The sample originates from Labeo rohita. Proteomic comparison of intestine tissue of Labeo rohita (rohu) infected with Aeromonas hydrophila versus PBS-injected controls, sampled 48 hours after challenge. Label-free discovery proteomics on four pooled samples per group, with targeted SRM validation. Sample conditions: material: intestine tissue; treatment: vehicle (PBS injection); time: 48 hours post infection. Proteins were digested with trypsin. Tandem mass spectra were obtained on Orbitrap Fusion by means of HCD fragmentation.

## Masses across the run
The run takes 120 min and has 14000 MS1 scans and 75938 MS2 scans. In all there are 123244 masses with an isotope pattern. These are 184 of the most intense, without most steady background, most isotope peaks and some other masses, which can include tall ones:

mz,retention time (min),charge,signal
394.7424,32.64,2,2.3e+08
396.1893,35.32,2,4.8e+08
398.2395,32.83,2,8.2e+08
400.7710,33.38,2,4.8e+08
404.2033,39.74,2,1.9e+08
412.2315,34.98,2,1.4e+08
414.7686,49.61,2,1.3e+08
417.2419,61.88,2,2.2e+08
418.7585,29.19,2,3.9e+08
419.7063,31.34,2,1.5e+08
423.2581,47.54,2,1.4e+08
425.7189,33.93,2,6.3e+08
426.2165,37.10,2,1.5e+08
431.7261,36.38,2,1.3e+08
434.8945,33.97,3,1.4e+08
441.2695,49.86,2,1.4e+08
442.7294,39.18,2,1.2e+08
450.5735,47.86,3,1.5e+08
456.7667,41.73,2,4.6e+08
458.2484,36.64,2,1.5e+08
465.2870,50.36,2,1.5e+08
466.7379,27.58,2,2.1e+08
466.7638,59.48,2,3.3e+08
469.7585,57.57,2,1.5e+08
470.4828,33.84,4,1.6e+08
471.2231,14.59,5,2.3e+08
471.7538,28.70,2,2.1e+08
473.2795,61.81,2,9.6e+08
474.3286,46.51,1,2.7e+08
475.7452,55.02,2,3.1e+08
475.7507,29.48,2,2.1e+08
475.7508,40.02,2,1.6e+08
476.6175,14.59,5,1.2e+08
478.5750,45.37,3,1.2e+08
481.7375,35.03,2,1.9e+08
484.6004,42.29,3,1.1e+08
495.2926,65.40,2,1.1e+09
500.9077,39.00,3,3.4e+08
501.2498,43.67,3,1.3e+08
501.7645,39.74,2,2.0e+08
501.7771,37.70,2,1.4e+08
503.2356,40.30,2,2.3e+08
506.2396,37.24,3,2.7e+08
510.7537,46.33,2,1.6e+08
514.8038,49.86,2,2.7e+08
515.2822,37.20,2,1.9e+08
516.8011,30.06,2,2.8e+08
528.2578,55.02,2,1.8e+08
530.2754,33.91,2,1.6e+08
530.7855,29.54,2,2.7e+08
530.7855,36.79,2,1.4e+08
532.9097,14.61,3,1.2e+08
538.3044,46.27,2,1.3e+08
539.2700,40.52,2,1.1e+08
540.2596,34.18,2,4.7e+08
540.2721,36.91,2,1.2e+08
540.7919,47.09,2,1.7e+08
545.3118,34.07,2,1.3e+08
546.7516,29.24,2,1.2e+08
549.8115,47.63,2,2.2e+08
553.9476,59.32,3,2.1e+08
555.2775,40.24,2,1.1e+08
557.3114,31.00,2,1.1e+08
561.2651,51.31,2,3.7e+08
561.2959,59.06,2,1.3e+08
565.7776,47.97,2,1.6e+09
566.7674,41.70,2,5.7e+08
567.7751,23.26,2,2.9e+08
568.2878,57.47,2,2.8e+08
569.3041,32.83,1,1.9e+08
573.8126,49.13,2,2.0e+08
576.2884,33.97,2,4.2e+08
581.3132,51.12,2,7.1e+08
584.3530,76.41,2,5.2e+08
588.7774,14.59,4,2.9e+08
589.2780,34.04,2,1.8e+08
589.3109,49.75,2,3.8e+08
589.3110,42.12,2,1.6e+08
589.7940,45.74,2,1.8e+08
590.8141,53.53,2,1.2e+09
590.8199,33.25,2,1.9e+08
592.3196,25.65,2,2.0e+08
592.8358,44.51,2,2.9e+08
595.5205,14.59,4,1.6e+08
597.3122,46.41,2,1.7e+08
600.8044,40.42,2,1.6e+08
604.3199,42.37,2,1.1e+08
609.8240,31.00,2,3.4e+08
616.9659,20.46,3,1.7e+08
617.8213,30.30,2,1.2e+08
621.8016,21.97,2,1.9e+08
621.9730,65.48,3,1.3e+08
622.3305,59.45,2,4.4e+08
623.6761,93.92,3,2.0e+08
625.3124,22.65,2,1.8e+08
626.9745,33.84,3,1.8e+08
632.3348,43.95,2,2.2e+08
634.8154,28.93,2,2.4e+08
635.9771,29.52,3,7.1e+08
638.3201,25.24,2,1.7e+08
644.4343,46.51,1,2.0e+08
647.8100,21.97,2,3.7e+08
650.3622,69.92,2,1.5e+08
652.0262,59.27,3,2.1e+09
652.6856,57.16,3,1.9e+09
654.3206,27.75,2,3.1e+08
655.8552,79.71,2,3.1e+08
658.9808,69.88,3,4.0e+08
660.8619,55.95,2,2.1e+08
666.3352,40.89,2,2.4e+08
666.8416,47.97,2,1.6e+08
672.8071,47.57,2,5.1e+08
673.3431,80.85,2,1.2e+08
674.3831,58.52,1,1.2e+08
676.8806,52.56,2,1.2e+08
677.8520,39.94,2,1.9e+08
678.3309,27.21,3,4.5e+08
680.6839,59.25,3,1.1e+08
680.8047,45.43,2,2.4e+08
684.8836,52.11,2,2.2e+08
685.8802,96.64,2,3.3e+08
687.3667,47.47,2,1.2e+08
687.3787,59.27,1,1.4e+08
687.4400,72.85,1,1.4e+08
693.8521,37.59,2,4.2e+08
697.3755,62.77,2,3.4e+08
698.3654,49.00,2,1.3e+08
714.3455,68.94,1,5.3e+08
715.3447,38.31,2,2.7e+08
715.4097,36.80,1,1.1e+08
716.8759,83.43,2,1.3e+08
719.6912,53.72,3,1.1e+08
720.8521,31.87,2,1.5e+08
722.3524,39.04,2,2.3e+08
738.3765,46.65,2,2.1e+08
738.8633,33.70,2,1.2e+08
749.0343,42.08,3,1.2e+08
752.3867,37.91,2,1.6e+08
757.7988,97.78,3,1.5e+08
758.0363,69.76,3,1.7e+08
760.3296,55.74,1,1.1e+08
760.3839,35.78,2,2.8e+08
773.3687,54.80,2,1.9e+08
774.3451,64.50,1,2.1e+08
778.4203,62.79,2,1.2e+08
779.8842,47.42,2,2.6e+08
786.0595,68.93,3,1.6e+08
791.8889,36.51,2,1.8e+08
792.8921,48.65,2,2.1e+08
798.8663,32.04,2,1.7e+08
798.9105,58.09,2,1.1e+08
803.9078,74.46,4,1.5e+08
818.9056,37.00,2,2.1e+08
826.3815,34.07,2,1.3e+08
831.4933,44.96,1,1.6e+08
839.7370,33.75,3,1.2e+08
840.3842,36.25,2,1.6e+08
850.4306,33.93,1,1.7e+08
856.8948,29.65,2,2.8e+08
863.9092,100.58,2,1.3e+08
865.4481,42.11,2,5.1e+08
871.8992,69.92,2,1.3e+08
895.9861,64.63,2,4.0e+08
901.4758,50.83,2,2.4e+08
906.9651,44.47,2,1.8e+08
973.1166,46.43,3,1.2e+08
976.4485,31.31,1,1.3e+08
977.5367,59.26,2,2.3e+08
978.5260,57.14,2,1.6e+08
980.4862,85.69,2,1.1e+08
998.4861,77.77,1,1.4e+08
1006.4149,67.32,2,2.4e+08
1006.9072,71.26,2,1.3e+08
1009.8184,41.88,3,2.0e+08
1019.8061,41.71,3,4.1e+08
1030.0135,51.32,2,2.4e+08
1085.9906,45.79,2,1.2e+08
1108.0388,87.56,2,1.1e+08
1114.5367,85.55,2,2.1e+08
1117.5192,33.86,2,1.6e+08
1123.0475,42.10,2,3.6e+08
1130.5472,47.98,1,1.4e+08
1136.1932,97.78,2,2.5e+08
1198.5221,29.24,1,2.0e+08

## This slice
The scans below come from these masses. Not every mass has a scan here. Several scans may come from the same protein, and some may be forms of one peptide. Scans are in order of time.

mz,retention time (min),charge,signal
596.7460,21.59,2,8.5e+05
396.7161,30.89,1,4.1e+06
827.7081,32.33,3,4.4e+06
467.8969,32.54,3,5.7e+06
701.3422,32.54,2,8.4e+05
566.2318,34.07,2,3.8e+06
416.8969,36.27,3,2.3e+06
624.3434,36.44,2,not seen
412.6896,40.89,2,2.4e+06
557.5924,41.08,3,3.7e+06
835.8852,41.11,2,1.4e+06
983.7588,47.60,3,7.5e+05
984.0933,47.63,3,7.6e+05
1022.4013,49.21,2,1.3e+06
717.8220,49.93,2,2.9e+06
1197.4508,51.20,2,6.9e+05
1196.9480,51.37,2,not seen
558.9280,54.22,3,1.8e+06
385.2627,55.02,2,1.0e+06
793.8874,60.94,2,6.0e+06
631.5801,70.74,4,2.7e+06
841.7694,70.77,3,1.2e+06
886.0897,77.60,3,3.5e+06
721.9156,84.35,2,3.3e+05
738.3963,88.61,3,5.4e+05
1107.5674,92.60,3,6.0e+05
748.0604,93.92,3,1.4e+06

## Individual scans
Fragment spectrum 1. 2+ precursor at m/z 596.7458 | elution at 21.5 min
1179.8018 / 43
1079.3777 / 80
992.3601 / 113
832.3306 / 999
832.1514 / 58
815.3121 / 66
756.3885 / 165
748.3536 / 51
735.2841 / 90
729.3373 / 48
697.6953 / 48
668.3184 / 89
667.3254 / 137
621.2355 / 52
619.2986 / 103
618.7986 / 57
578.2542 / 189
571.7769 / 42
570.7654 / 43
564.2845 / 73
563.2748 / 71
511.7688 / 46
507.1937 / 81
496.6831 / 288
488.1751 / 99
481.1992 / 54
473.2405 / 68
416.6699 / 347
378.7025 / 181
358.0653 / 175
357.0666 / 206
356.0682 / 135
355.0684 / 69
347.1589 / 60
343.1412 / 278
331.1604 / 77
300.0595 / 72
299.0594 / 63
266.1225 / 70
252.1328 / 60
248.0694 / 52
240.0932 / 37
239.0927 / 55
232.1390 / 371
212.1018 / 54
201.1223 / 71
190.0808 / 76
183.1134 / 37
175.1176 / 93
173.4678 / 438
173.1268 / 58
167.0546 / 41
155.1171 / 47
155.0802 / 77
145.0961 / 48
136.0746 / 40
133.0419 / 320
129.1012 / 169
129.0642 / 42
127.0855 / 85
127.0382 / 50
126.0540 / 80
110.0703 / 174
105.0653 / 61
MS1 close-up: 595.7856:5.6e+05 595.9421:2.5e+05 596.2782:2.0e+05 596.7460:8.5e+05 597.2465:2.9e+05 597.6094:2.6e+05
Peaks accounted for:
y7 832.3306
y2 232.1390
y7(2+) 416.6699
immonium C(cam) 133.0419
y8(2+) 496.6831
b3-18 343.1412
y8 992.3601
y8-17(2+) 488.1751
y1 175.1176
y6 735.2841
y4 507.1937
b2 201.1223
y7-17 815.3121
a2 173.1268
y5 621.2355
b2-18 183.1134
Putative peptide: LSC[Carbamidomethyl]PNNC[Carbamidomethyl]N[Deamidated]GR [high]
From: Tenascin-like isoform X1 (ROHU_016884, A0A498NI70)

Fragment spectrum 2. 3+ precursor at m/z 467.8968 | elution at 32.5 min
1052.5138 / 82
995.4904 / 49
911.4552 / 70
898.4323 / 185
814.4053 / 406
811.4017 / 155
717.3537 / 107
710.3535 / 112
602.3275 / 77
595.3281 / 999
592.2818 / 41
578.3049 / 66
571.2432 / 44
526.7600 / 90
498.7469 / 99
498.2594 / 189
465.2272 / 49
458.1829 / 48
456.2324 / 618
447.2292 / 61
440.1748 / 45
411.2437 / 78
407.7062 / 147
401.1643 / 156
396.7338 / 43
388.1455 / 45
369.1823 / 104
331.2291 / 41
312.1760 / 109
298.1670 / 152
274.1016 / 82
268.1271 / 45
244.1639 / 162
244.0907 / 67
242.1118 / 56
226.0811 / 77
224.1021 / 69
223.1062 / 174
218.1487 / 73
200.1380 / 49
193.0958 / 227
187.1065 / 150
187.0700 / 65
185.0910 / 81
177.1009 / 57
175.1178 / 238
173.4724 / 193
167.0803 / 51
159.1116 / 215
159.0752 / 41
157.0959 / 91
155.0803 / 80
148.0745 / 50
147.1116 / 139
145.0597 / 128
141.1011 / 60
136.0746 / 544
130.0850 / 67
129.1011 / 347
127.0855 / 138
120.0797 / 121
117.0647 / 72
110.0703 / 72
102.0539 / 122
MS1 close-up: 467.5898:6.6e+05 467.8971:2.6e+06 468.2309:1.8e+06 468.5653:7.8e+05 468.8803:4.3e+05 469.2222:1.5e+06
Peaks accounted for:
y5 595.3281
immonium Y 136.0746
y1 175.1178
a2 159.1116
y8 898.4323
internal PSTD 401.1643
y7 811.4017
y5(2+) 298.1670
b2 187.1065
y6 710.3535
y2 312.1760
y10(2+) 526.7600
y10 1052.5138
y3 411.2437
immonium H 110.0703
internal GPS-18 224.1021
y5-17 578.3049
internal GPS 242.1118
y9 995.4904
Putative peptide: VSYGPSTDPSVHR [high]
From: Tenascin-like isoform X1 (ROHU_016884, A0A498NI70)

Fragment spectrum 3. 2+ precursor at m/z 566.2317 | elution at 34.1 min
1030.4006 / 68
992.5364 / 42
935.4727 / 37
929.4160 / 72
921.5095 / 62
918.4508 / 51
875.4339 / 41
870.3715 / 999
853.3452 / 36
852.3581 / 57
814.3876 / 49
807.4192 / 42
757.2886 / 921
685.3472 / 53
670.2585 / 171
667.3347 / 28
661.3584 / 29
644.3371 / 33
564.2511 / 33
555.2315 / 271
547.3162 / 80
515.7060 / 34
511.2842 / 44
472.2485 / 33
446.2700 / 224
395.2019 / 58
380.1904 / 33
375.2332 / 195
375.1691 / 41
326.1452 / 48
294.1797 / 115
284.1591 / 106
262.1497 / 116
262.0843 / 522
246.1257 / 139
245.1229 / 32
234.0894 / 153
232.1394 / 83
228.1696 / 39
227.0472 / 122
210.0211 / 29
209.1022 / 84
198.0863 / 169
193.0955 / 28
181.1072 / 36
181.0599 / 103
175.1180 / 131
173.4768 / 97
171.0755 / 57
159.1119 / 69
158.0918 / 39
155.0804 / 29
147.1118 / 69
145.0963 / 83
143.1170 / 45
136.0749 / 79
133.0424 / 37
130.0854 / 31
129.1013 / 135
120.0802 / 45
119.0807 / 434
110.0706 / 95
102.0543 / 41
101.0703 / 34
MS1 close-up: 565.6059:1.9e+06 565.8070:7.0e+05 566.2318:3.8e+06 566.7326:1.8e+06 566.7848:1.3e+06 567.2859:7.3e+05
Peaks accounted for:
y7 870.3715
y6 757.2886
b2 262.0843
y4 555.2315
y5 670.2585
a2 234.0894
y1 175.1180
y2 232.1394
immonium Y 136.0749
y8 1030.4006
y3 395.2019
y7-18 852.3581
b3 375.1691
y1-17 158.0918
immonium C(cam) 133.0424
y7-17 853.3452
y8(2+) 515.7060
Putative peptide: TC[Carbamidomethyl]LSDC[Carbamidomethyl]YGR [high]
From: Tenascin-like isoform X1 (ROHU_016884, A0A498NI70)

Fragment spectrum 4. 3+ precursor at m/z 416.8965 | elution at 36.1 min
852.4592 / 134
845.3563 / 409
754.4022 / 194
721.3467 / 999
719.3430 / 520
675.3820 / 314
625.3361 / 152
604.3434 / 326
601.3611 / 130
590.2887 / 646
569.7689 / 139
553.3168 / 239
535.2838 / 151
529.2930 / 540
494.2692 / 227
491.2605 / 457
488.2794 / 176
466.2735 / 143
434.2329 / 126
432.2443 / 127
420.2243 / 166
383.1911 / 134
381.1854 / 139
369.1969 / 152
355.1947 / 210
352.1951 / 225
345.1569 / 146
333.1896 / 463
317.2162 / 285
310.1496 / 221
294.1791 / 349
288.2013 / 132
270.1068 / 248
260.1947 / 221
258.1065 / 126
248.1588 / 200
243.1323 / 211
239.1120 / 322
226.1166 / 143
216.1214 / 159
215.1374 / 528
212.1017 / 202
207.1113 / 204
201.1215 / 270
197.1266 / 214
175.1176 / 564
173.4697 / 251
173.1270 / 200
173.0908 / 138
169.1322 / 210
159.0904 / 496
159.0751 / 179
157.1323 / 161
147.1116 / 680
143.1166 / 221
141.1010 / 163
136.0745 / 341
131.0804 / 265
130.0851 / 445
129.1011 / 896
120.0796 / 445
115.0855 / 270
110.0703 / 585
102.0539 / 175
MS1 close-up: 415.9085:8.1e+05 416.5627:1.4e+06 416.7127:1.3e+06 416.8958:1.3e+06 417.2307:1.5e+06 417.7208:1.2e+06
Peaks accounted for:
y1-18 129.1011
y1 147.1116
immonium H 110.0703
y5 529.2930
y1-17 130.0851
y3 317.2162
a2 115.0855
internal PDG 270.1068
b5 494.2692
internal THL 352.1951
y2 260.1947
internal ATH 310.1496
y7 754.4022
b3-18 226.1166
a5 466.2735
b4 381.1854
internal PDGL 383.1911
y4 432.2443
Putative peptide: AATHLPQPDGLK selected as M+1 [high]
From: Tenascin-like isoform X1 (ROHU_016884, A0A498NI70)

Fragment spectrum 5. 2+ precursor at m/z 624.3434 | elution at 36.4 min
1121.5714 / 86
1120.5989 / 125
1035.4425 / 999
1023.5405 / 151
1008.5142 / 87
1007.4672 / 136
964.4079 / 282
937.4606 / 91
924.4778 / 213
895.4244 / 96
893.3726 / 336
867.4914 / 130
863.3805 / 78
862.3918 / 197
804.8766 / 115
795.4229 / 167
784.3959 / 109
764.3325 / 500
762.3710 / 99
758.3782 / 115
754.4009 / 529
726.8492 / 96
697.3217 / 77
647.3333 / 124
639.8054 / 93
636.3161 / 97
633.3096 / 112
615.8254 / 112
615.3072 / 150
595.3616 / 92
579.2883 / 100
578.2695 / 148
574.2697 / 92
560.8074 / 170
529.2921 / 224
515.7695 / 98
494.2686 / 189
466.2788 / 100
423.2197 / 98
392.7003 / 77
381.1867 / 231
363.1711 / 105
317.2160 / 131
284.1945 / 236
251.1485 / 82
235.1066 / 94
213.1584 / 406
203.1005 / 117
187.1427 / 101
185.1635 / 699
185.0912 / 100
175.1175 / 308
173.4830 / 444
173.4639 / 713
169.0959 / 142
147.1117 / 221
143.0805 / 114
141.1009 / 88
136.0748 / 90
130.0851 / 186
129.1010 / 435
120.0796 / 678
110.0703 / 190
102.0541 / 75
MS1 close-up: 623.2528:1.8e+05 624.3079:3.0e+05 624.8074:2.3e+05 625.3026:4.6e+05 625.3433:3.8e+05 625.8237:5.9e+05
Peaks accounted for:
y7 754.4009
y1-18 129.1010
b4 381.1867
y5 529.2921
y1 147.1117
immonium H 110.0703
b5 494.2686
y1-17 130.0851
y3 317.2160
y8 867.4914
b2 143.0805
parent-17(2+) 615.8254
b4-18 363.1711
Putative peptide: AATHLPQPDGLK [high]
From: Tenascin-like isoform X1 (ROHU_016884, A0A498NI70)

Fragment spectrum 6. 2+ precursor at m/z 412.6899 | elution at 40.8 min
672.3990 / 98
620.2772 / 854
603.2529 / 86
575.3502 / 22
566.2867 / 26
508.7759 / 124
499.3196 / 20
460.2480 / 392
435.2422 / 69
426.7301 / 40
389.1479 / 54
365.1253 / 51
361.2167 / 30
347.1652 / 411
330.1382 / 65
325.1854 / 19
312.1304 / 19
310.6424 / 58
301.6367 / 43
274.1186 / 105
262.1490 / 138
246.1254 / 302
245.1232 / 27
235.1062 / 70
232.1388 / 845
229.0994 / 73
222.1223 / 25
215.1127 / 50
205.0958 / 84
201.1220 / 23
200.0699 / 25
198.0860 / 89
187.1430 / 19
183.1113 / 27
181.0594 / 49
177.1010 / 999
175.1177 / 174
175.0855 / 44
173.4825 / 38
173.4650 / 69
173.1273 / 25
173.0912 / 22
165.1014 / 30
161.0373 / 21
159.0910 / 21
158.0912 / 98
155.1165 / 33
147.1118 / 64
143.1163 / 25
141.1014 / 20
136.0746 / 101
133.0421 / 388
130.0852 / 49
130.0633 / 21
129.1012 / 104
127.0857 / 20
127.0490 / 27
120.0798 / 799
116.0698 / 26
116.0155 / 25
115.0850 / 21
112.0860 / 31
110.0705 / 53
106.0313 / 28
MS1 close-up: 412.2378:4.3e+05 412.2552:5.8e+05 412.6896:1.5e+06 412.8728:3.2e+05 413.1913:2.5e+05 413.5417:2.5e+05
Peaks accounted for:
a2 177.1010
y5 620.2772
y2 232.1388
immonium F 120.0798
y3 347.1652
y4 460.2480
immonium C(cam) 133.0421
internal C[Carbamidomethyl]I-28 246.1254
y1 175.1177
internal C[Carbamidomethyl]I 274.1186
y1-17 158.0912
y5-17 603.2529
b2 205.0958
y3-17 330.1382
y5(2+) 310.6424
internal C[Carbamidomethyl]ID 389.1479
b3 365.1253
y2-17 215.1127
y5-18(2+) 301.6367
immonium R-17 112.0860
Putative peptide: GFC[Carbamidomethyl]IDGR [high]
From: Tenascin-like isoform X1 (ROHU_016884, A0A498NI70)

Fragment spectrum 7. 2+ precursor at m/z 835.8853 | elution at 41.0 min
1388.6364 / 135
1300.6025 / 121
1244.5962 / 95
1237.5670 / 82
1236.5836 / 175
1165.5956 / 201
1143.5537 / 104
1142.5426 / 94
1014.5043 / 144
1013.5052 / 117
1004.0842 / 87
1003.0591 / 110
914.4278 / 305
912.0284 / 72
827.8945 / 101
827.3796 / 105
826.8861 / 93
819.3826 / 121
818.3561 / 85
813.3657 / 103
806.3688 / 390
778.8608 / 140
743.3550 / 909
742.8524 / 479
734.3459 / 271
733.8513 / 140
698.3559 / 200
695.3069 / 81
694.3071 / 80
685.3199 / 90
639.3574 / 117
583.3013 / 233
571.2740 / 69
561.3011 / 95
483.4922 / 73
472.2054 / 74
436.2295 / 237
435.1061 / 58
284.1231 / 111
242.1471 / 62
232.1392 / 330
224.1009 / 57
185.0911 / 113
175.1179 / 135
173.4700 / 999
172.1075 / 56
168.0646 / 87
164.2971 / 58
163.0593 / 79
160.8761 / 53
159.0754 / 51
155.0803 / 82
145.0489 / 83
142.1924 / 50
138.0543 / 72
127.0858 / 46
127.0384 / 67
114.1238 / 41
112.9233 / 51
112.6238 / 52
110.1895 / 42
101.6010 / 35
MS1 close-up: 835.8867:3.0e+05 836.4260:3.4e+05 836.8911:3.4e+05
Peaks accounted for:
y14(2+) 742.8524
y2 232.1392
y8 914.4278
y14-17(2+) 734.3459
y6 698.3559
y9 isotope 1014.5043
y14-18(2+) 733.8513
y1 175.1179
y12 1300.6025
y9 1013.5052
b3 284.1231
parent-17(2+) 827.3796
y10 isotope 1143.5537
y5 561.3011
y10 1142.5426
parent-18(2+) 826.8861
y13-18(2+) 685.3199
internal PSGTE 472.2054
internal PSGTEV 571.2740
a2 159.0754
Putative peptide: DAPSGTEVTDHTLDGR [high]
From: Tenascin-like isoform X1 (ROHU_016884, A0A498NI70)

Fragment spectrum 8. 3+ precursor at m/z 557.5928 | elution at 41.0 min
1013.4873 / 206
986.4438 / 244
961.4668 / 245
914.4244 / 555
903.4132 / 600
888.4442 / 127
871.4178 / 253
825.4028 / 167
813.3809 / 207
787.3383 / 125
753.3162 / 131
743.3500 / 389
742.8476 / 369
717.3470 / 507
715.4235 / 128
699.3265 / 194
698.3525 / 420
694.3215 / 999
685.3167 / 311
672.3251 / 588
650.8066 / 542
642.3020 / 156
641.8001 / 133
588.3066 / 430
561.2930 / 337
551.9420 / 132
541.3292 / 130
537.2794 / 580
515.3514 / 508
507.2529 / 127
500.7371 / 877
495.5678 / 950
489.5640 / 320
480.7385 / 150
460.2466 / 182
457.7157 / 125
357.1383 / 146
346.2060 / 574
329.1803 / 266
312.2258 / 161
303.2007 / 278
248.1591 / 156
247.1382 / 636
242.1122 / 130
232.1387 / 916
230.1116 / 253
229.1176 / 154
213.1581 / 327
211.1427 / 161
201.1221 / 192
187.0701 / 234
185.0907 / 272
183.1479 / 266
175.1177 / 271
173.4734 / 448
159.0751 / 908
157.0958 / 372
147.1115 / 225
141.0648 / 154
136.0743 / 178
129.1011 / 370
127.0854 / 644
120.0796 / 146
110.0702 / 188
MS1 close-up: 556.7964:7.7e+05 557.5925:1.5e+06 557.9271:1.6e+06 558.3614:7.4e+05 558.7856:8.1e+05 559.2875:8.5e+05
Same neutral mass as scan 7, at another charge and at about the same time. The peaks in common include scan 7's y1, y2, y5, y6, y8, y9 and y14(2+).
Peaks accounted for:
y13(2+) 694.3215
y14(3+) 495.5678
y2 232.1387
a2 159.0751
y8 914.4244
y12(2+) 650.8066
y6 698.3525
y14(2+) isotope 743.3500
y14(2+) 742.8476
y5 561.2930
y13-18(2+) 685.3167
y1 175.1177
b2 187.0701
y7 813.3809
y9 1013.4873
immonium H 110.0702
y4 460.2466
y12-18(2+) isotope 642.3020
y12-18(2+) 641.8001
internal PSG 242.1122
y9(2+) 507.2529
y8(2+) 457.7157
Putative peptide: DAPSGTEVTDHTLDGR [high]
From: Tenascin-like isoform X1 (ROHU_016884, A0A498NI70)

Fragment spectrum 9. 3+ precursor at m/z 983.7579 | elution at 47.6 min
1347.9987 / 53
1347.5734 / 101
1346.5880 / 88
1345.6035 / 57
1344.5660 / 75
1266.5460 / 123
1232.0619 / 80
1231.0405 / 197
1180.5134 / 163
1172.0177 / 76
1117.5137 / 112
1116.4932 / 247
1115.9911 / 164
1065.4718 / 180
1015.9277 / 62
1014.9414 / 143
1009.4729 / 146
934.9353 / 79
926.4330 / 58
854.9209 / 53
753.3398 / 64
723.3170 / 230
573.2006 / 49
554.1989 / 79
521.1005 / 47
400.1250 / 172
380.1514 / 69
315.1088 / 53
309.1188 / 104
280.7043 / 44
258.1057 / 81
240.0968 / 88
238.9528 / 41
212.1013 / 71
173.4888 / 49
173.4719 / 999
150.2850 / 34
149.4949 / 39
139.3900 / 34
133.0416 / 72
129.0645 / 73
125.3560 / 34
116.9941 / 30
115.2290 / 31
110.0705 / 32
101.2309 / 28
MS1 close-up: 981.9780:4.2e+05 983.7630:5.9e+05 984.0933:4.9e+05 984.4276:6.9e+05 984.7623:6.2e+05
Peaks accounted for:
y21(2+) isotope 1116.4932
y6 723.3170
y23(2+) 1231.0405
y20(2+) 1065.4718
b3-18 400.1250
y21(2+) 1115.9911
y22(2+) 1180.5134
y9 1009.4729
y19(2+) 1014.9414
y24(2+) 1266.5460
b2-18 240.0968
y25(2+) 1346.5880
b2 258.1057
y18(2+) 934.9353
y22-17(2+) 1172.0177
internal GA 129.0645
immonium C(cam) 133.0416
y18-17(2+) 926.4330
y17(2+) 854.9209
b5-17 573.2006
Putative peptide: EQC[Carbamidomethyl]ATETTC[Carbamidomethyl]C[Carbamidomethyl]SAQATGAIGTKPFC[Carbamidomethyl]SGR [fairly high]
From: Tenascin-like isoform X1 (ROHU_016884, A0A498NI70)

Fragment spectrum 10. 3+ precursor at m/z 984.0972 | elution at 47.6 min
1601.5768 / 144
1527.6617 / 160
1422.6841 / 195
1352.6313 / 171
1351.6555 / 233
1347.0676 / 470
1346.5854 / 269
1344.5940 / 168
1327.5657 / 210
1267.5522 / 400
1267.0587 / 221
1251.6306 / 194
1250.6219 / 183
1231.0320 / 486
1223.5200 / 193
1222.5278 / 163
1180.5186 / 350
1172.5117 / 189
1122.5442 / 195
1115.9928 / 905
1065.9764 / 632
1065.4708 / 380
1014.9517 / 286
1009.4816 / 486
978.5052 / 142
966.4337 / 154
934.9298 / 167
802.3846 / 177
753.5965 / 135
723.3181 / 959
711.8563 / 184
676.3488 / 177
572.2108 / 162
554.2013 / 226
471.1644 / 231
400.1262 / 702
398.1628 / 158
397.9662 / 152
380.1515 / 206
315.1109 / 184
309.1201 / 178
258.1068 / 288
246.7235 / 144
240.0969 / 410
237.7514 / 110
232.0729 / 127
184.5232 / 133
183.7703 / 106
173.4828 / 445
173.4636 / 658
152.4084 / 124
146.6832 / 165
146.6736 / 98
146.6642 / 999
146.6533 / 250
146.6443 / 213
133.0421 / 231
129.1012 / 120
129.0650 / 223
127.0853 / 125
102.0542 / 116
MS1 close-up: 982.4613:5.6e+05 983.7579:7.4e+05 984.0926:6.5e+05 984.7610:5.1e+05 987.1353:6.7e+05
Peaks accounted for:
y6 723.3181
y21(2+) 1115.9928
b3-18 400.1262
y20(2+) isotope 1065.9764
y23(2+) 1231.0320
y9 1009.4816
b2-18 240.0969
y20(2+) 1065.4708
y22(2+) 1180.5186
b2 258.1068
y19(2+) 1014.9517
y25(2+) 1346.5854
y13 1351.6555
b4-18 471.1644
immonium C(cam) 133.0421
internal GA 129.0650
y12 isotope 1251.6306
y14(2+) 711.8563
y12 1250.6219
y18(2+) 934.9298
y23-17(2+) 1222.5278
b5-18 572.2108
internal C[Carbamidomethyl]A 232.0729
a1 102.0542
Putative peptide: EQC[Carbamidomethyl]ATETTC[Carbamidomethyl]C[Carbamidomethyl]SAQATGAIGTKPFC[Carbamidomethyl]SGR selected as M+1 [fairly high]
From: Tenascin-like isoform X1 (ROHU_016884, A0A498NI70)

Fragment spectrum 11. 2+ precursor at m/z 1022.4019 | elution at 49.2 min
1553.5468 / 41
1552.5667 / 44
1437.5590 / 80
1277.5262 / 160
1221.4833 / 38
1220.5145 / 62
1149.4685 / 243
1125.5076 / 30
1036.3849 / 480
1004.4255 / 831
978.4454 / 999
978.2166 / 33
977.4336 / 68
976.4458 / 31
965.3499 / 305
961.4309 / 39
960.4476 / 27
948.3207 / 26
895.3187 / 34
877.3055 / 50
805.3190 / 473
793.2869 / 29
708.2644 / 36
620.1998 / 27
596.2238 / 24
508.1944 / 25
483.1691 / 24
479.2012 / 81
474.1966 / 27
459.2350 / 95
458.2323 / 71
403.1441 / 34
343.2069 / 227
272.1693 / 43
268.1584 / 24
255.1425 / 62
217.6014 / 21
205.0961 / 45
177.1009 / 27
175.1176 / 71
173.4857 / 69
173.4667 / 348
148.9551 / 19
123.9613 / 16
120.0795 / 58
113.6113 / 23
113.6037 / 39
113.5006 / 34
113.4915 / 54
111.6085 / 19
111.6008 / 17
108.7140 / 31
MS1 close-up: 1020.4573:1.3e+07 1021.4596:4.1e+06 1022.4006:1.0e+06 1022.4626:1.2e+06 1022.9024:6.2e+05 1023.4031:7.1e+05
Peaks accounted for:
y9 1036.3849
y7 805.3190
y8 965.3499
y10 1149.4685
y12 1277.5262
y4 479.2012
y13 1437.5590
y1 175.1176
y11 1220.5145
immonium F 120.0795
b9-18 877.3055
b2 205.0961
y6 708.2644
internal TGED 403.1441
b9 895.3187
b5-18 474.1966
a2 177.1009
y8-17 948.3207
Putative peptide: GFTGEDC[Carbamidomethyl]GAIAC[Carbamidomethyl]PNDC[Carbamidomethyl]SGR [high]
From: Tenascin-like isoform X1 (ROHU_016884, A0A498NI70)

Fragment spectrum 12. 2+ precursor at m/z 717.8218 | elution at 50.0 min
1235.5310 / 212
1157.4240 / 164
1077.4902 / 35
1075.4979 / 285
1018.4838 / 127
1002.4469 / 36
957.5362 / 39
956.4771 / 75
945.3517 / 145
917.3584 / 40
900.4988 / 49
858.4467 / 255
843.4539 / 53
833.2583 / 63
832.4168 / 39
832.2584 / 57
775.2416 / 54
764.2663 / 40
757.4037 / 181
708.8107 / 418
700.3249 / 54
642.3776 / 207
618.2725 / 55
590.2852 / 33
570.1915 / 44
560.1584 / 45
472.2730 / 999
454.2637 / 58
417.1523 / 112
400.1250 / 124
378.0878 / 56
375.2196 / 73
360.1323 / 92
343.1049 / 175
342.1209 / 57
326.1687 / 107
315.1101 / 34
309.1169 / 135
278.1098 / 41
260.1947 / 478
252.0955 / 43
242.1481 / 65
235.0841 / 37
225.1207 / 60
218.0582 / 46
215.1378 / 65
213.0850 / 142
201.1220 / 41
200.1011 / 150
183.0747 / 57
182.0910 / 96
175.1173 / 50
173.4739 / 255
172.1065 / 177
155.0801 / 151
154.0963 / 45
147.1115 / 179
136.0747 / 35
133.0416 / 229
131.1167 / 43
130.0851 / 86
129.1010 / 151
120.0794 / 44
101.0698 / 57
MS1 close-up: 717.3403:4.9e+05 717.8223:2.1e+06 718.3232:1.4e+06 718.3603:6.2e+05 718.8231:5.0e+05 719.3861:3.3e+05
Peaks accounted for:
y4 472.2730
y2 260.1947
parent-18(2+) 708.8107
y10 1075.4979
y8 858.4467
immonium C(cam) 133.0416
y11 1235.5310
y6 642.3776
y7 757.4037
y1 147.1115
a2 172.1065
b3-17 343.1049
b11-18 1157.4240
y1-18 129.1010
b2 200.1011
b9-18 945.3517
internal PD 213.0850
y9 1018.4838
b4-17 400.1250
b4 417.1523
internal LPD 326.1687
b2-18 182.0910
b3 360.1323
y1-17 130.0851
y3 375.2196
b8-17 833.2583
y4-18 454.2637
b2-17 183.0747
a1 101.0698
b8-18 832.2584
b3-18 342.1209
internal C[Carbamidomethyl]GC[Carbamidomethyl] 378.0878
y11(2+) 618.2725
b7-18 775.2416
internal C[Carbamidomethyl]G 218.0582
b5-17 560.1584
Putative peptide: QAC[Carbamidomethyl]GC[Carbamidomethyl]TDGLPDLK [high]
From: Tenascin-like isoform X1 (ROHU_016884, A0A498NI70)

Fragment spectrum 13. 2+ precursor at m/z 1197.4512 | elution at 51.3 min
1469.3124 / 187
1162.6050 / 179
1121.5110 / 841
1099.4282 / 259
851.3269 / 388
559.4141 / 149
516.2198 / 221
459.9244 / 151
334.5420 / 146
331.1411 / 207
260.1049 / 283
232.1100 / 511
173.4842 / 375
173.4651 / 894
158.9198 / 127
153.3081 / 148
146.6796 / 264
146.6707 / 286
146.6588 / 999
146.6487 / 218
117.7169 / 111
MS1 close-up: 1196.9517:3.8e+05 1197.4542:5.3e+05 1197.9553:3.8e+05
Peaks accounted for:
a2 232.1100
y7 851.3269
b2 260.1049
y9 1099.4282
b5 516.2198
b3 331.1411
Putative peptide: C[Carbamidomethyl]VAGQC[Carbamidomethyl]VC[Carbamidomethyl]DEDFTGEDC[Carbamidomethyl]SQR selected as M+1 [fairly high]
From: Tenascin-like isoform X1 (ROHU_016884, A0A498NI70)

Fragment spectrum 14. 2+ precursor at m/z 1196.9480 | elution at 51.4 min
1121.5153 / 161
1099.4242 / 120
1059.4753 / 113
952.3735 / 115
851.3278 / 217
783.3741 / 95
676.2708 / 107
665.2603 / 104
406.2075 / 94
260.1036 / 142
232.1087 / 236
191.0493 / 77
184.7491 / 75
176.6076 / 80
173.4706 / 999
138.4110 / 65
Peaks accounted for:
a2 232.1087
y7 851.3278
b2 260.1036
y8 952.3735
y5 665.2603
Putative peptide: C[Carbamidomethyl]VAGQC[Carbamidomethyl]VC[Carbamidomethyl]DEDFTGEDC[Carbamidomethyl]SQR [low]
From: Tenascin-like isoform X1 (ROHU_016884, A0A498NI70), if the peptide is right

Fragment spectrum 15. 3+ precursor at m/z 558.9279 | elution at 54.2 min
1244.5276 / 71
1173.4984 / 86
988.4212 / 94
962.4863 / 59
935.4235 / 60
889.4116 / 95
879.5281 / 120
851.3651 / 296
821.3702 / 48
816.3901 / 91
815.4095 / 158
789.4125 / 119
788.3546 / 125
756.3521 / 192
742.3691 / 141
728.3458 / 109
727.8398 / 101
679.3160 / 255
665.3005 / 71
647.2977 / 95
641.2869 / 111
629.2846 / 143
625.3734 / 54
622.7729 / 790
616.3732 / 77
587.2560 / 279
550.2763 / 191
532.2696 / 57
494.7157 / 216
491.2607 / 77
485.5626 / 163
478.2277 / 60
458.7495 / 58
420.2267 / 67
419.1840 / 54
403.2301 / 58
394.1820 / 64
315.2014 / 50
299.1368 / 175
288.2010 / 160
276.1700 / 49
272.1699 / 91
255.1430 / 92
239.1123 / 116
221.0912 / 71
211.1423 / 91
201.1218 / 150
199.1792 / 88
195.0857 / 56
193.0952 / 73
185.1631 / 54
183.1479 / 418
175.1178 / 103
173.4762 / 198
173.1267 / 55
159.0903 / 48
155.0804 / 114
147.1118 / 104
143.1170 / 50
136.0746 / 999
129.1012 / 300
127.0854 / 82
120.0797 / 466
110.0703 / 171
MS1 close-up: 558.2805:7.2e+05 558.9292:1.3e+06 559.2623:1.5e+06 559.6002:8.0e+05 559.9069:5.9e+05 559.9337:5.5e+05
Peaks accounted for:
immonium Y 136.0746
y12(2+) 622.7729
immonium F 120.0797
internal PI-28 183.1479
y7 851.3651
y11(2+) 587.2560
y13(2+) 679.3160
y8(2+) 494.7157
y15(2+) 756.3521
y4 550.2763
immonium H 110.0703
y14(3+) 485.5626
internal GP 155.0804
y14(2+) isotope 728.3458
y1 175.1178
y14(2+) 727.8398
y5-18 647.2977
y8 988.4212
y2-17 255.1430
y2 272.1699
internal PI 211.1423
y11 1173.4984
internal GP-28 127.0854
a2 193.0952
b2 221.0912
y12 1244.5276
y5 665.3005
y4-18 532.2696
internal HG 195.0857
Putative peptide: YGPIAGGAHGEDMFPR [high]
From: Tenascin-like isoform X1 (ROHU_016884, A0A498NI70)
Probably co-isolated: KGEYYFFIDEHTK (3+), giving y1 147.1118, b4 478.2277, y5 629.2846, b5 641.2869, y6 742.3691, b6 788.3546, b7 935.4235

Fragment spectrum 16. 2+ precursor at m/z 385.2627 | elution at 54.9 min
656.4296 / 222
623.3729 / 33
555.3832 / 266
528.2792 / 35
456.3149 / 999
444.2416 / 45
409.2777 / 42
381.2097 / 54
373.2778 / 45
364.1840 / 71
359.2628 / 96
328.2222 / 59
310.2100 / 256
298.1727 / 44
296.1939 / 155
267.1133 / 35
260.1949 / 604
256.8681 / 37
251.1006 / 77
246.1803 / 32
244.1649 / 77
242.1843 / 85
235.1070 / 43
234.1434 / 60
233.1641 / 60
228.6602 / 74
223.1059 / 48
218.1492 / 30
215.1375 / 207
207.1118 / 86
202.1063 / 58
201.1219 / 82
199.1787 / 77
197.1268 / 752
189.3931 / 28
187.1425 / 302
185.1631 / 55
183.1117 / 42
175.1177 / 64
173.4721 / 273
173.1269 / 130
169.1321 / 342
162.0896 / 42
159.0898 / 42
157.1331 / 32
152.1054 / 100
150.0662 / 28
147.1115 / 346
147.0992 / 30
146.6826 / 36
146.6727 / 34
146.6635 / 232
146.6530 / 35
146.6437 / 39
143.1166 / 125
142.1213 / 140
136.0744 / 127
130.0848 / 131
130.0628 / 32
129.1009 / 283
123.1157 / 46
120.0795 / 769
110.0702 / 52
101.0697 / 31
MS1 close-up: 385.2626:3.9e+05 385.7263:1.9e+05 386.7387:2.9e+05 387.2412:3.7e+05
Peaks accounted for:
y4 456.3149
b2-18 197.1268
y2 260.1949
y1 147.1115
a2 187.1425
y1-18 129.1009
y5 555.3832
internal PVL 310.2100
y6 656.4296
b2 215.1375
b3-18 296.1939
y1-17 130.0848
internal TV-28 173.1269
y3 359.2628
y2-18 242.1843
internal TV 201.1219
y4(2+) 228.6602
internal TVP 298.1727
internal TV-18 183.1117
internal VPVL 409.2777
Putative peptide: LTVPVLK [high]
From: ubiquitinyl hydrolase 1 (H4Q32_016587, A0ABQ8M7F3)

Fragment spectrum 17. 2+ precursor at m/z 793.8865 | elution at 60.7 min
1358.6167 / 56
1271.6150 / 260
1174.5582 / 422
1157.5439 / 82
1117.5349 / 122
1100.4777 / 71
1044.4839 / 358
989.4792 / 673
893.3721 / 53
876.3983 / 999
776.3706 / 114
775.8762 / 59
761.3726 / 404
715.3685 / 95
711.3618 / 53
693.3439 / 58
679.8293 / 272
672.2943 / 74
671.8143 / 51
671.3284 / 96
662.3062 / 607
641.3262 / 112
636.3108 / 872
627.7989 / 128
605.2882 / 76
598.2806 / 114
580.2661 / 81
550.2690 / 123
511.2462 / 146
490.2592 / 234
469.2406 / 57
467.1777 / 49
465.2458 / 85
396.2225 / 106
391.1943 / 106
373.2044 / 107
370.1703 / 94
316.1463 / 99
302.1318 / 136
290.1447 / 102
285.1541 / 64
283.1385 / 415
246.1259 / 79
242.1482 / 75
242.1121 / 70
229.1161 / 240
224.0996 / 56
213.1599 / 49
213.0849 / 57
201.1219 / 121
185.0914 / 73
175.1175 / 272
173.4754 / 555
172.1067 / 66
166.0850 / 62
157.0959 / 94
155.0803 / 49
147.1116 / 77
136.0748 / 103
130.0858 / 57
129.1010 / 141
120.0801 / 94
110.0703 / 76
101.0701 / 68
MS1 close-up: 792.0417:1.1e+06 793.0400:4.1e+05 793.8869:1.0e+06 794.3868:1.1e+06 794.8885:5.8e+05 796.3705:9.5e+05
Peaks accounted for:
y8 876.3983
y12(2+) 636.3108
y9 989.4792
y6 662.3062
y11 1174.5582
internal PGQ 283.1385
y7 761.3726
y1 175.1175
y13(2+) 679.8293
y12 1271.6150
b2 229.1161
y4 490.2592
internal PGQID 511.2462
internal VG-28 129.1010
y12-17(2+) 627.7989
y10-18(2+) 550.2690
y10 1117.5349
a2 201.1219
b6 598.2806
y3 391.1943
internal PGQI 396.2225
y2 290.1447
b3 316.1463
internal VG 157.0959
internal SPGQ 370.1703
y11-17 1157.5439
b6-18 580.2661
y5 605.2882
internal QI 242.1482
internal SP 185.0914
internal SPG 242.1121
immonium Q 101.0701
b7-18 693.3439
internal SPG-18 224.0996
b7 711.3618
internal PG 155.0803
Putative peptide: IDSPGQIDVGDVTDR [high]
From: Tenascin-like isoform X1 (ROHU_016884, A0A498NI70)

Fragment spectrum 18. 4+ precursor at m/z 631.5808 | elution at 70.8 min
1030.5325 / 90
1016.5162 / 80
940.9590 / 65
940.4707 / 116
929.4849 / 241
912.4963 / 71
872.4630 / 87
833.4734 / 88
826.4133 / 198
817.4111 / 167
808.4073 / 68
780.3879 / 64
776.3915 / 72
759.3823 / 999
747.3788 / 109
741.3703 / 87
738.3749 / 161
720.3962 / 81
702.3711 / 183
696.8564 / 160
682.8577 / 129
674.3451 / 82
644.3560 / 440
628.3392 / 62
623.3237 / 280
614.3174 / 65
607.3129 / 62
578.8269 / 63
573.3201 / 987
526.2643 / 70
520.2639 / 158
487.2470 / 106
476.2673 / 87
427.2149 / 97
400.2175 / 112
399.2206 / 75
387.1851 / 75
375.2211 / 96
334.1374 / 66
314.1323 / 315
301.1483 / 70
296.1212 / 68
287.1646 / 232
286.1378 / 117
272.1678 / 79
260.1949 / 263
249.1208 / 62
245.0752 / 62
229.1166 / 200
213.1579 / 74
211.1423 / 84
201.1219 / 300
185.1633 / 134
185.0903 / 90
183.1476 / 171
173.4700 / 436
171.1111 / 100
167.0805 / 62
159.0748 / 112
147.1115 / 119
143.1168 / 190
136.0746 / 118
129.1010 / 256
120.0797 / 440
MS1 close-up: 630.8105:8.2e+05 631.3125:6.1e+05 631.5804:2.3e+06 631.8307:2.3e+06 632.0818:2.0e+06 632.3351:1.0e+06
Peaks accounted for:
y7 759.3823
y5 573.3201
immonium F 120.0797
y6 644.3560
internal PTD 314.1323
internal LD-28 201.1219
b12(2+) 623.3237
y2 260.1949
y1-18 129.1010
y9 929.4849
y5(2+) 287.1646
internal LD 229.1166
b16(2+) 826.4133
internal GL-28 143.1168
b7 702.3711
internal PI-28 183.1476
b16-18(2+) 817.4111
b14-18(2+) 738.3749
b13(2+) 696.8564
y1 147.1115
internal GLD 286.1378
b18(2+) 940.4707
internal TG 159.0748
b4 400.2175
b14(2+) 747.3788
b5 487.2470
internal GL 171.1111
internal PTDL 427.2149
y3 375.2211
y10 1030.5325
y8 872.4630
y4 476.2673
y7-18 741.3703
internal PI 211.1423
internal TGLD 387.1851
b3 301.1483
internal PTD-18 296.1212
internal FEG 334.1374
b12-18(2+) 614.3174
internal FT 249.1208
Putative peptide: KGDVSSKPIFEGFTTGLDAPTDLK [high]
From: Tenascin-like isoform X1 (ROHU_016884, A0A498NI70)

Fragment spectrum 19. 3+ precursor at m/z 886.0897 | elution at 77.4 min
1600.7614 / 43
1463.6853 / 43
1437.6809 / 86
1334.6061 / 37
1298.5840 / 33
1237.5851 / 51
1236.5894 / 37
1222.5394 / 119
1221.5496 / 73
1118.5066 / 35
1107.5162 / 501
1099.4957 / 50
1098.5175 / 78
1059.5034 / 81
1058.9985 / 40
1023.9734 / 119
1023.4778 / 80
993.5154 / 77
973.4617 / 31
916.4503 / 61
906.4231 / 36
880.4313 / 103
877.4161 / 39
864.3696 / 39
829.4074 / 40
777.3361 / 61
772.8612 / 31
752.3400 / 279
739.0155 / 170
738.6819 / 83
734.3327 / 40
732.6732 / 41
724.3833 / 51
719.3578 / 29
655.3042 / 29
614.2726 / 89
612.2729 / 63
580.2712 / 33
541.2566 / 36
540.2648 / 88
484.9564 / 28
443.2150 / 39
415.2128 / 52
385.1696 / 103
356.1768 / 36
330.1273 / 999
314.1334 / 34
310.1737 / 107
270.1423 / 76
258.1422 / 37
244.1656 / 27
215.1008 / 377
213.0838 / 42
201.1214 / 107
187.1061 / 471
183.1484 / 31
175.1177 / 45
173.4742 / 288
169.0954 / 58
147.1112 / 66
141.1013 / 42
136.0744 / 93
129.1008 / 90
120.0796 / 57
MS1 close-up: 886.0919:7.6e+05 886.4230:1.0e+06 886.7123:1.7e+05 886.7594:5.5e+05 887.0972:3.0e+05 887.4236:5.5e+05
Peaks accounted for:
b3 330.1273
y19(2+) 1107.5162
a2 187.1061
b2 215.1008
y6 752.3400
y17(2+) isotope 1023.9734
internal SL 201.1214
y2 310.1737
internal PATD 385.1696
y7 880.4313
immonium Y 136.0744
y1-18 129.1008
internal PATDTQ 614.2726
b5 540.2648
y12 1437.6809
b19(2+) isotope 1059.5034
y17(2+) 1023.4778
y19-18(2+) 1098.5175
y8 993.5154
internal PAT 270.1423
y1 147.1112
internal PA 169.0954
a4 415.2128
y10 1237.5851
y13 1600.7614
internal PA-28 141.1013
internal PD 213.0838
b19(2+) 1058.9985
y6-18 734.3327
b4 443.2150
y15-18(2+) 906.4231
internal PDT 314.1334
y12(2+) 719.3578
Putative peptide: DVDLPATDTQYSLEDLKPDTEYK [high]
From: Tenascin-like isoform X1 (ROHU_016884, A0A498NI70)

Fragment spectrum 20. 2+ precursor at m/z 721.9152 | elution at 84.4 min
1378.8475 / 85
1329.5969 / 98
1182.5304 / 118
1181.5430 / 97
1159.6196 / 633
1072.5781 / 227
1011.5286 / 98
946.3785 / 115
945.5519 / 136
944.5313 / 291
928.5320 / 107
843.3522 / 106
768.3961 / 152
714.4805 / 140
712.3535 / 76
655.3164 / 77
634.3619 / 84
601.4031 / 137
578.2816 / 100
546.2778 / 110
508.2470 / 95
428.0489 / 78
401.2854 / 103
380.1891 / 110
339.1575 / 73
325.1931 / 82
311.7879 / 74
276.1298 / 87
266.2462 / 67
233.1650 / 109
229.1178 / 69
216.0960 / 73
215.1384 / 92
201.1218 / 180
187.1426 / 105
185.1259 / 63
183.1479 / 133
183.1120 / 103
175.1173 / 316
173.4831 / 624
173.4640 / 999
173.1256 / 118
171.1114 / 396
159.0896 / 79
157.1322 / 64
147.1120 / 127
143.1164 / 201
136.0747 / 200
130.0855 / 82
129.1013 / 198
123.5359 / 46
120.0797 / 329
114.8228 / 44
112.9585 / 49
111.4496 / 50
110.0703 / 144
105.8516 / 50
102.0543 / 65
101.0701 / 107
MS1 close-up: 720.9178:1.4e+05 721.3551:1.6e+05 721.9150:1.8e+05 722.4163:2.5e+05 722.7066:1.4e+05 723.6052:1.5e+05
Peaks accounted for:
y10 1159.6196
b2 171.1114
y1 175.1173
y8 944.5313
a2 143.1164
y6 714.4805
y5 601.4031
immonium Q 101.0701
y3 401.2854
Putative peptide: VALSQDDLTVLLR [high]
From: Vacuolar protein sorting-associated protein 13C (H4Q32_001602, A0ABQ8MLD4)

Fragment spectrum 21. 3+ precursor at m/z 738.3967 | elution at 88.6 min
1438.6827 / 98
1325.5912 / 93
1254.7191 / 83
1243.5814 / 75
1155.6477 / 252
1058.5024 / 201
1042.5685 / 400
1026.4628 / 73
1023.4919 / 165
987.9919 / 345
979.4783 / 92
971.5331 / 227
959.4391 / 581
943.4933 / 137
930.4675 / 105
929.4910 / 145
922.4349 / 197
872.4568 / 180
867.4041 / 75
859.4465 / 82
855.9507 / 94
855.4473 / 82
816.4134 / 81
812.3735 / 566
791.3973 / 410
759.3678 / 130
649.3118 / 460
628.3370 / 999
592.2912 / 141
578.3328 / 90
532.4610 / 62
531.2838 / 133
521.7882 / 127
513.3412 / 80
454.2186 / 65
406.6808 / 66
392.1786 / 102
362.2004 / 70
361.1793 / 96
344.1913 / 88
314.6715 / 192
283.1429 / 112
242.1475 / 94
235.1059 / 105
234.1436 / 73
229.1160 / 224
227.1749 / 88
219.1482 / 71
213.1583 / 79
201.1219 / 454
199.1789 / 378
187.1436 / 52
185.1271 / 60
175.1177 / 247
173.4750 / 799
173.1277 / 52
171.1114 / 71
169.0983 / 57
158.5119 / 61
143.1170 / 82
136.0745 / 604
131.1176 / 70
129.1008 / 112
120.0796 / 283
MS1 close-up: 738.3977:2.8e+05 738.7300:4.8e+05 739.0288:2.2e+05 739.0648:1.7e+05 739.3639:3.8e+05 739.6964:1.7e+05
Peaks accounted for:
immonium Y 136.0745
y8 959.4391
y7 812.3735
y6 649.3118
internal IS 201.1219
b10 1042.5685
a2 199.1789
immonium F 120.0796
b11 1155.6477
b9 971.5331
y9 1058.5024
b8 872.4568
y5 592.2912
b7 759.3678
b10(2+) 521.7882
y1-18 129.1008
b11(2+) 578.3328
b2 227.1749
y3-18 344.1913
b12 1254.7191
internal VA-28 143.1170
b8-17 855.4473
internal LV 213.1583
y2 234.1436
internal VA 171.1114
y3 362.2004
internal AL 185.1271
internal IS-28 173.1277
Putative peptide: IISSDKDLVALVFYGTEQSK [high]
From: ubiquitinyl hydrolase 1 (H4Q32_016587, A0ABQ8M7F3)
Probably co-isolated: DLYANTVLSGGTTMYPGIADR (3+), giving y1 175.1177, b2 229.1160, y3 361.1793, b3 392.1786, y5 531.2838, y6 628.3370, y7 791.3973, y8 922.4349, y14 1438.6827

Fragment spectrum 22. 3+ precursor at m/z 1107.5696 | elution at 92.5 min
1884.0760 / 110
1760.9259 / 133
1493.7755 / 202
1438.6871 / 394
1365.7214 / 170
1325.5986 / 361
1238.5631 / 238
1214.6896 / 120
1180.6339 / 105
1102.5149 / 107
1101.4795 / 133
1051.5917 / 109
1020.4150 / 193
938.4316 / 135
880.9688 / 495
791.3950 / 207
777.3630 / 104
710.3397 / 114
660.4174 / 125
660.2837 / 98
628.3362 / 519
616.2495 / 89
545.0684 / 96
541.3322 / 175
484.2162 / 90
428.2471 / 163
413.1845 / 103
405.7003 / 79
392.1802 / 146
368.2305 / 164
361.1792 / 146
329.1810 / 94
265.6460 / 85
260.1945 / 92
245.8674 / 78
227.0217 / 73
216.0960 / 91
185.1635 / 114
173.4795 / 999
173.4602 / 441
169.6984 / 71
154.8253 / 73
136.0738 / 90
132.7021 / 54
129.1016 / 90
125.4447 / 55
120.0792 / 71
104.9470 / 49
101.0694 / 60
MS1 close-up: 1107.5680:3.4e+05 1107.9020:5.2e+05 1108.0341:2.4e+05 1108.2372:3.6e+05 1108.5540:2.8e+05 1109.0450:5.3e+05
Peaks accounted for:
y17(2+) 880.9688
y27-17(2+) 1438.6871
y14 1493.7755
b5 541.3322
y12 1365.7214
b4 428.2471
y17 1760.9259
y6 660.4174
a2 185.1635
y9 1051.5917
y10 1180.6339
internal TNL 329.1810
y2 260.1945
y1-18 129.1016
immonium Y 136.0738
internal PSSQTD 616.2495
immonium F 120.0792
immonium Q 101.0694
Putative peptide: IVTNLPSSQTDFEQPGLGAGQEYEVTLSVIK [fairly high]
From: Tenascin-like isoform X1 (ROHU_016884, A0A498NI70)
Probably co-isolated: DLYANTVLSGGTTMYPGIADR (2+), giving y3 361.1792, b3 392.1802, y6 628.3362, y7 791.3950, y13 1325.5986

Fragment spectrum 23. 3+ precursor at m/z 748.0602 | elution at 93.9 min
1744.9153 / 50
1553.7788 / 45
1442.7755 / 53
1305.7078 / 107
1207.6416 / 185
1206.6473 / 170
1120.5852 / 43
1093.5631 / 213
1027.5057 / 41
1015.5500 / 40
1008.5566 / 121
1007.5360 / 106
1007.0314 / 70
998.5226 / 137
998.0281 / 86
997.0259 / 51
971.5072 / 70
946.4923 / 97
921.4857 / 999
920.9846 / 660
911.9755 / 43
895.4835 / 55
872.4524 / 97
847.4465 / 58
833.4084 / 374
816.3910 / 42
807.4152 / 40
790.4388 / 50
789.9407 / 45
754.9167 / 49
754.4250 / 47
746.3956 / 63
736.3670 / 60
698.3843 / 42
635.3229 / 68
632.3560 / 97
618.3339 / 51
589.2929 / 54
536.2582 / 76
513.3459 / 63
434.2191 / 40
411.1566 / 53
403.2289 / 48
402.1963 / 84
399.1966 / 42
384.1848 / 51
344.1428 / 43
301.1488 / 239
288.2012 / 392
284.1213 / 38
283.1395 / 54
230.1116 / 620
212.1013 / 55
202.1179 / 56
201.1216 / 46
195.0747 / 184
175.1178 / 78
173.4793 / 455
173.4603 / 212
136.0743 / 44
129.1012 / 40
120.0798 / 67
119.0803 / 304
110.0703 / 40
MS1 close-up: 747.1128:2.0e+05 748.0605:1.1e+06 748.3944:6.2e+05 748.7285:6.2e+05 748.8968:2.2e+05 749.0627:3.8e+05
Peaks accounted for:
y16(2+) isotope 921.4857
y16(2+) 920.9846
b2 230.1116
y2 288.2012
y7 833.4084
b3 301.1488
y9 1093.5631
y10 isotope 1207.6416
y10 1206.6473
y18-17(2+) 998.5226
y11 1305.7078
y18(2+) isotope 1007.5360
y15(2+) 872.4524
y8 946.4923
y18-18(2+) 998.0281
b4 402.1963
y1 175.1178
internal PPGFH 536.2582
y18(2+) 1007.0314
y17(2+) 971.5072
internal PPGFHV 635.3229
immonium F 120.0798
y6 736.3670
y3(2+) 202.1179
b2-18 212.1013
b3-18 283.1395
y5 589.2929
y12 1442.7755
b4-18 384.1848
y3 403.2289
y16-18(2+) 911.9755
internal DDI 344.1428
y7-17 816.3910
immonium H 110.0703
b3-17 284.1213
Putative peptide: TQATPPGFHVIFLPFADDIR [high]
From: ubiquitinyl hydrolase 1 (H4Q32_016587, A0ABQ8M7F3)

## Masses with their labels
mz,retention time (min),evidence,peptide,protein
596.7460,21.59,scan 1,LSC[Carbamidomethyl]PNNC[Carbamidomethyl]N[Deamidated]GR,Tenascin-like isoform X1 (A0A498NI70)
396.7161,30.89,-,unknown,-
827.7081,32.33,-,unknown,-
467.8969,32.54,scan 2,VSYGPSTDPSVHR,Tenascin-like isoform X1 (A0A498NI70)
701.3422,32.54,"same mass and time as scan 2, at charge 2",VSYGPSTDPSVHR,Tenascin-like isoform X1 (A0A498NI70)
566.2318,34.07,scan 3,TC[Carbamidomethyl]LSDC[Carbamidomethyl]YGR,Tenascin-like isoform X1 (A0A498NI70)
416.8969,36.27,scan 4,AATHLPQPDGLK selected as M+1,Tenascin-like isoform X1 (A0A498NI70)
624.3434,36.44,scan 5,AATHLPQPDGLK,Tenascin-like isoform X1 (A0A498NI70)
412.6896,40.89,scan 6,GFC[Carbamidomethyl]IDGR,Tenascin-like isoform X1 (A0A498NI70)
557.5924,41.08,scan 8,DAPSGTEVTDHTLDGR,Tenascin-like isoform X1 (A0A498NI70)
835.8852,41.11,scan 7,DAPSGTEVTDHTLDGR,Tenascin-like isoform X1 (A0A498NI70)
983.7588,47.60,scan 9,EQC[Carbamidomethyl]ATETTC[Carbamidomethyl]C[Carbamidomethyl]SAQATGAIGTKPFC[Carbamidomethyl]SGR,Tenascin-like isoform X1 (A0A498NI70)
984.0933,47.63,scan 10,EQC[Carbamidomethyl]ATETTC[Carbamidomethyl]C[Carbamidomethyl]SAQATGAIGTKPFC[Carbamidomethyl]SGR selected as M+1,Tenascin-like isoform X1 (A0A498NI70)
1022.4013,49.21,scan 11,GFTGEDC[Carbamidomethyl]GAIAC[Carbamidomethyl]PNDC[Carbamidomethyl]SGR,Tenascin-like isoform X1 (A0A498NI70)
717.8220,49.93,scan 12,QAC[Carbamidomethyl]GC[Carbamidomethyl]TDGLPDLK,Tenascin-like isoform X1 (A0A498NI70)
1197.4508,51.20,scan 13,C[Carbamidomethyl]VAGQC[Carbamidomethyl]VC[Carbamidomethyl]DEDFTGEDC[Carbamidomethyl]SQR selected as M+1,Tenascin-like isoform X1 (A0A498NI70)
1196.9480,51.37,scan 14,C[Carbamidomethyl]VAGQC[Carbamidomethyl]VC[Carbamidomethyl]DEDFTGEDC[Carbamidomethyl]SQR (uncertain),"Tenascin-like isoform X1 (A0A498NI70), if the peptide is right"
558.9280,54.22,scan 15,YGPIAGGAHGEDMFPR,Tenascin-like isoform X1 (A0A498NI70)
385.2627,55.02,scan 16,LTVPVLK,ubiquitinyl hydrolase 1 (A0ABQ8M7F3)
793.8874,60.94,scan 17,IDSPGQIDVGDVTDR,Tenascin-like isoform X1 (A0A498NI70)
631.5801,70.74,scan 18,KGDVSSKPIFEGFTTGLDAPTDLK,Tenascin-like isoform X1 (A0A498NI70)
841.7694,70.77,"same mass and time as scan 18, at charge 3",KGDVSSKPIFEGFTTGLDAPTDLK,Tenascin-like isoform X1 (A0A498NI70)
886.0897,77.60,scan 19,DVDLPATDTQYSLEDLKPDTEYK,Tenascin-like isoform X1 (A0A498NI70)
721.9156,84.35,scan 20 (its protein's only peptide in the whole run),VALSQDDLTVLLR,Vacuolar protein sorting-associated protein 13C (A0ABQ8MLD4) (rests on one peptide)
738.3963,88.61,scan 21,IISSDKDLVALVFYGTEQSK,ubiquitinyl hydrolase 1 (A0ABQ8M7F3)
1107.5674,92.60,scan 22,IVTNLPSSQTDFEQPGLGAGQEYEVTLSVIK,Tenascin-like isoform X1 (A0A498NI70)
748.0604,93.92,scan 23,TQATPPGFHVIFLPFADDIR,ubiquitinyl hydrolase 1 (A0ABQ8M7F3)

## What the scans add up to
- Scans 1, 2, 3, 4, 5, 6, 7, 8, 9, 10, 11, 12, 13, 15, 17, 18, 19 and 22: 15 peptides of Tenascin-like isoform X1 (ROHU_016884, A0A498NI70). These scans cover residues 85-100, 114-126, 144-170, 309-334, 380-389, 443-451, 485-504, 682-693, 730-760, 776-790, 808-843, 850-873 and 900-915 of its 2261 residues. Scan 14 may belong here too.
- Scans 16, 21 and 23: 3 peptides of ubiquitinyl hydrolase 1 (H4Q32_016587, A0ABQ8M7F3). These scans cover residues 71-90, 422-441 and 575-581 of its 877 residues.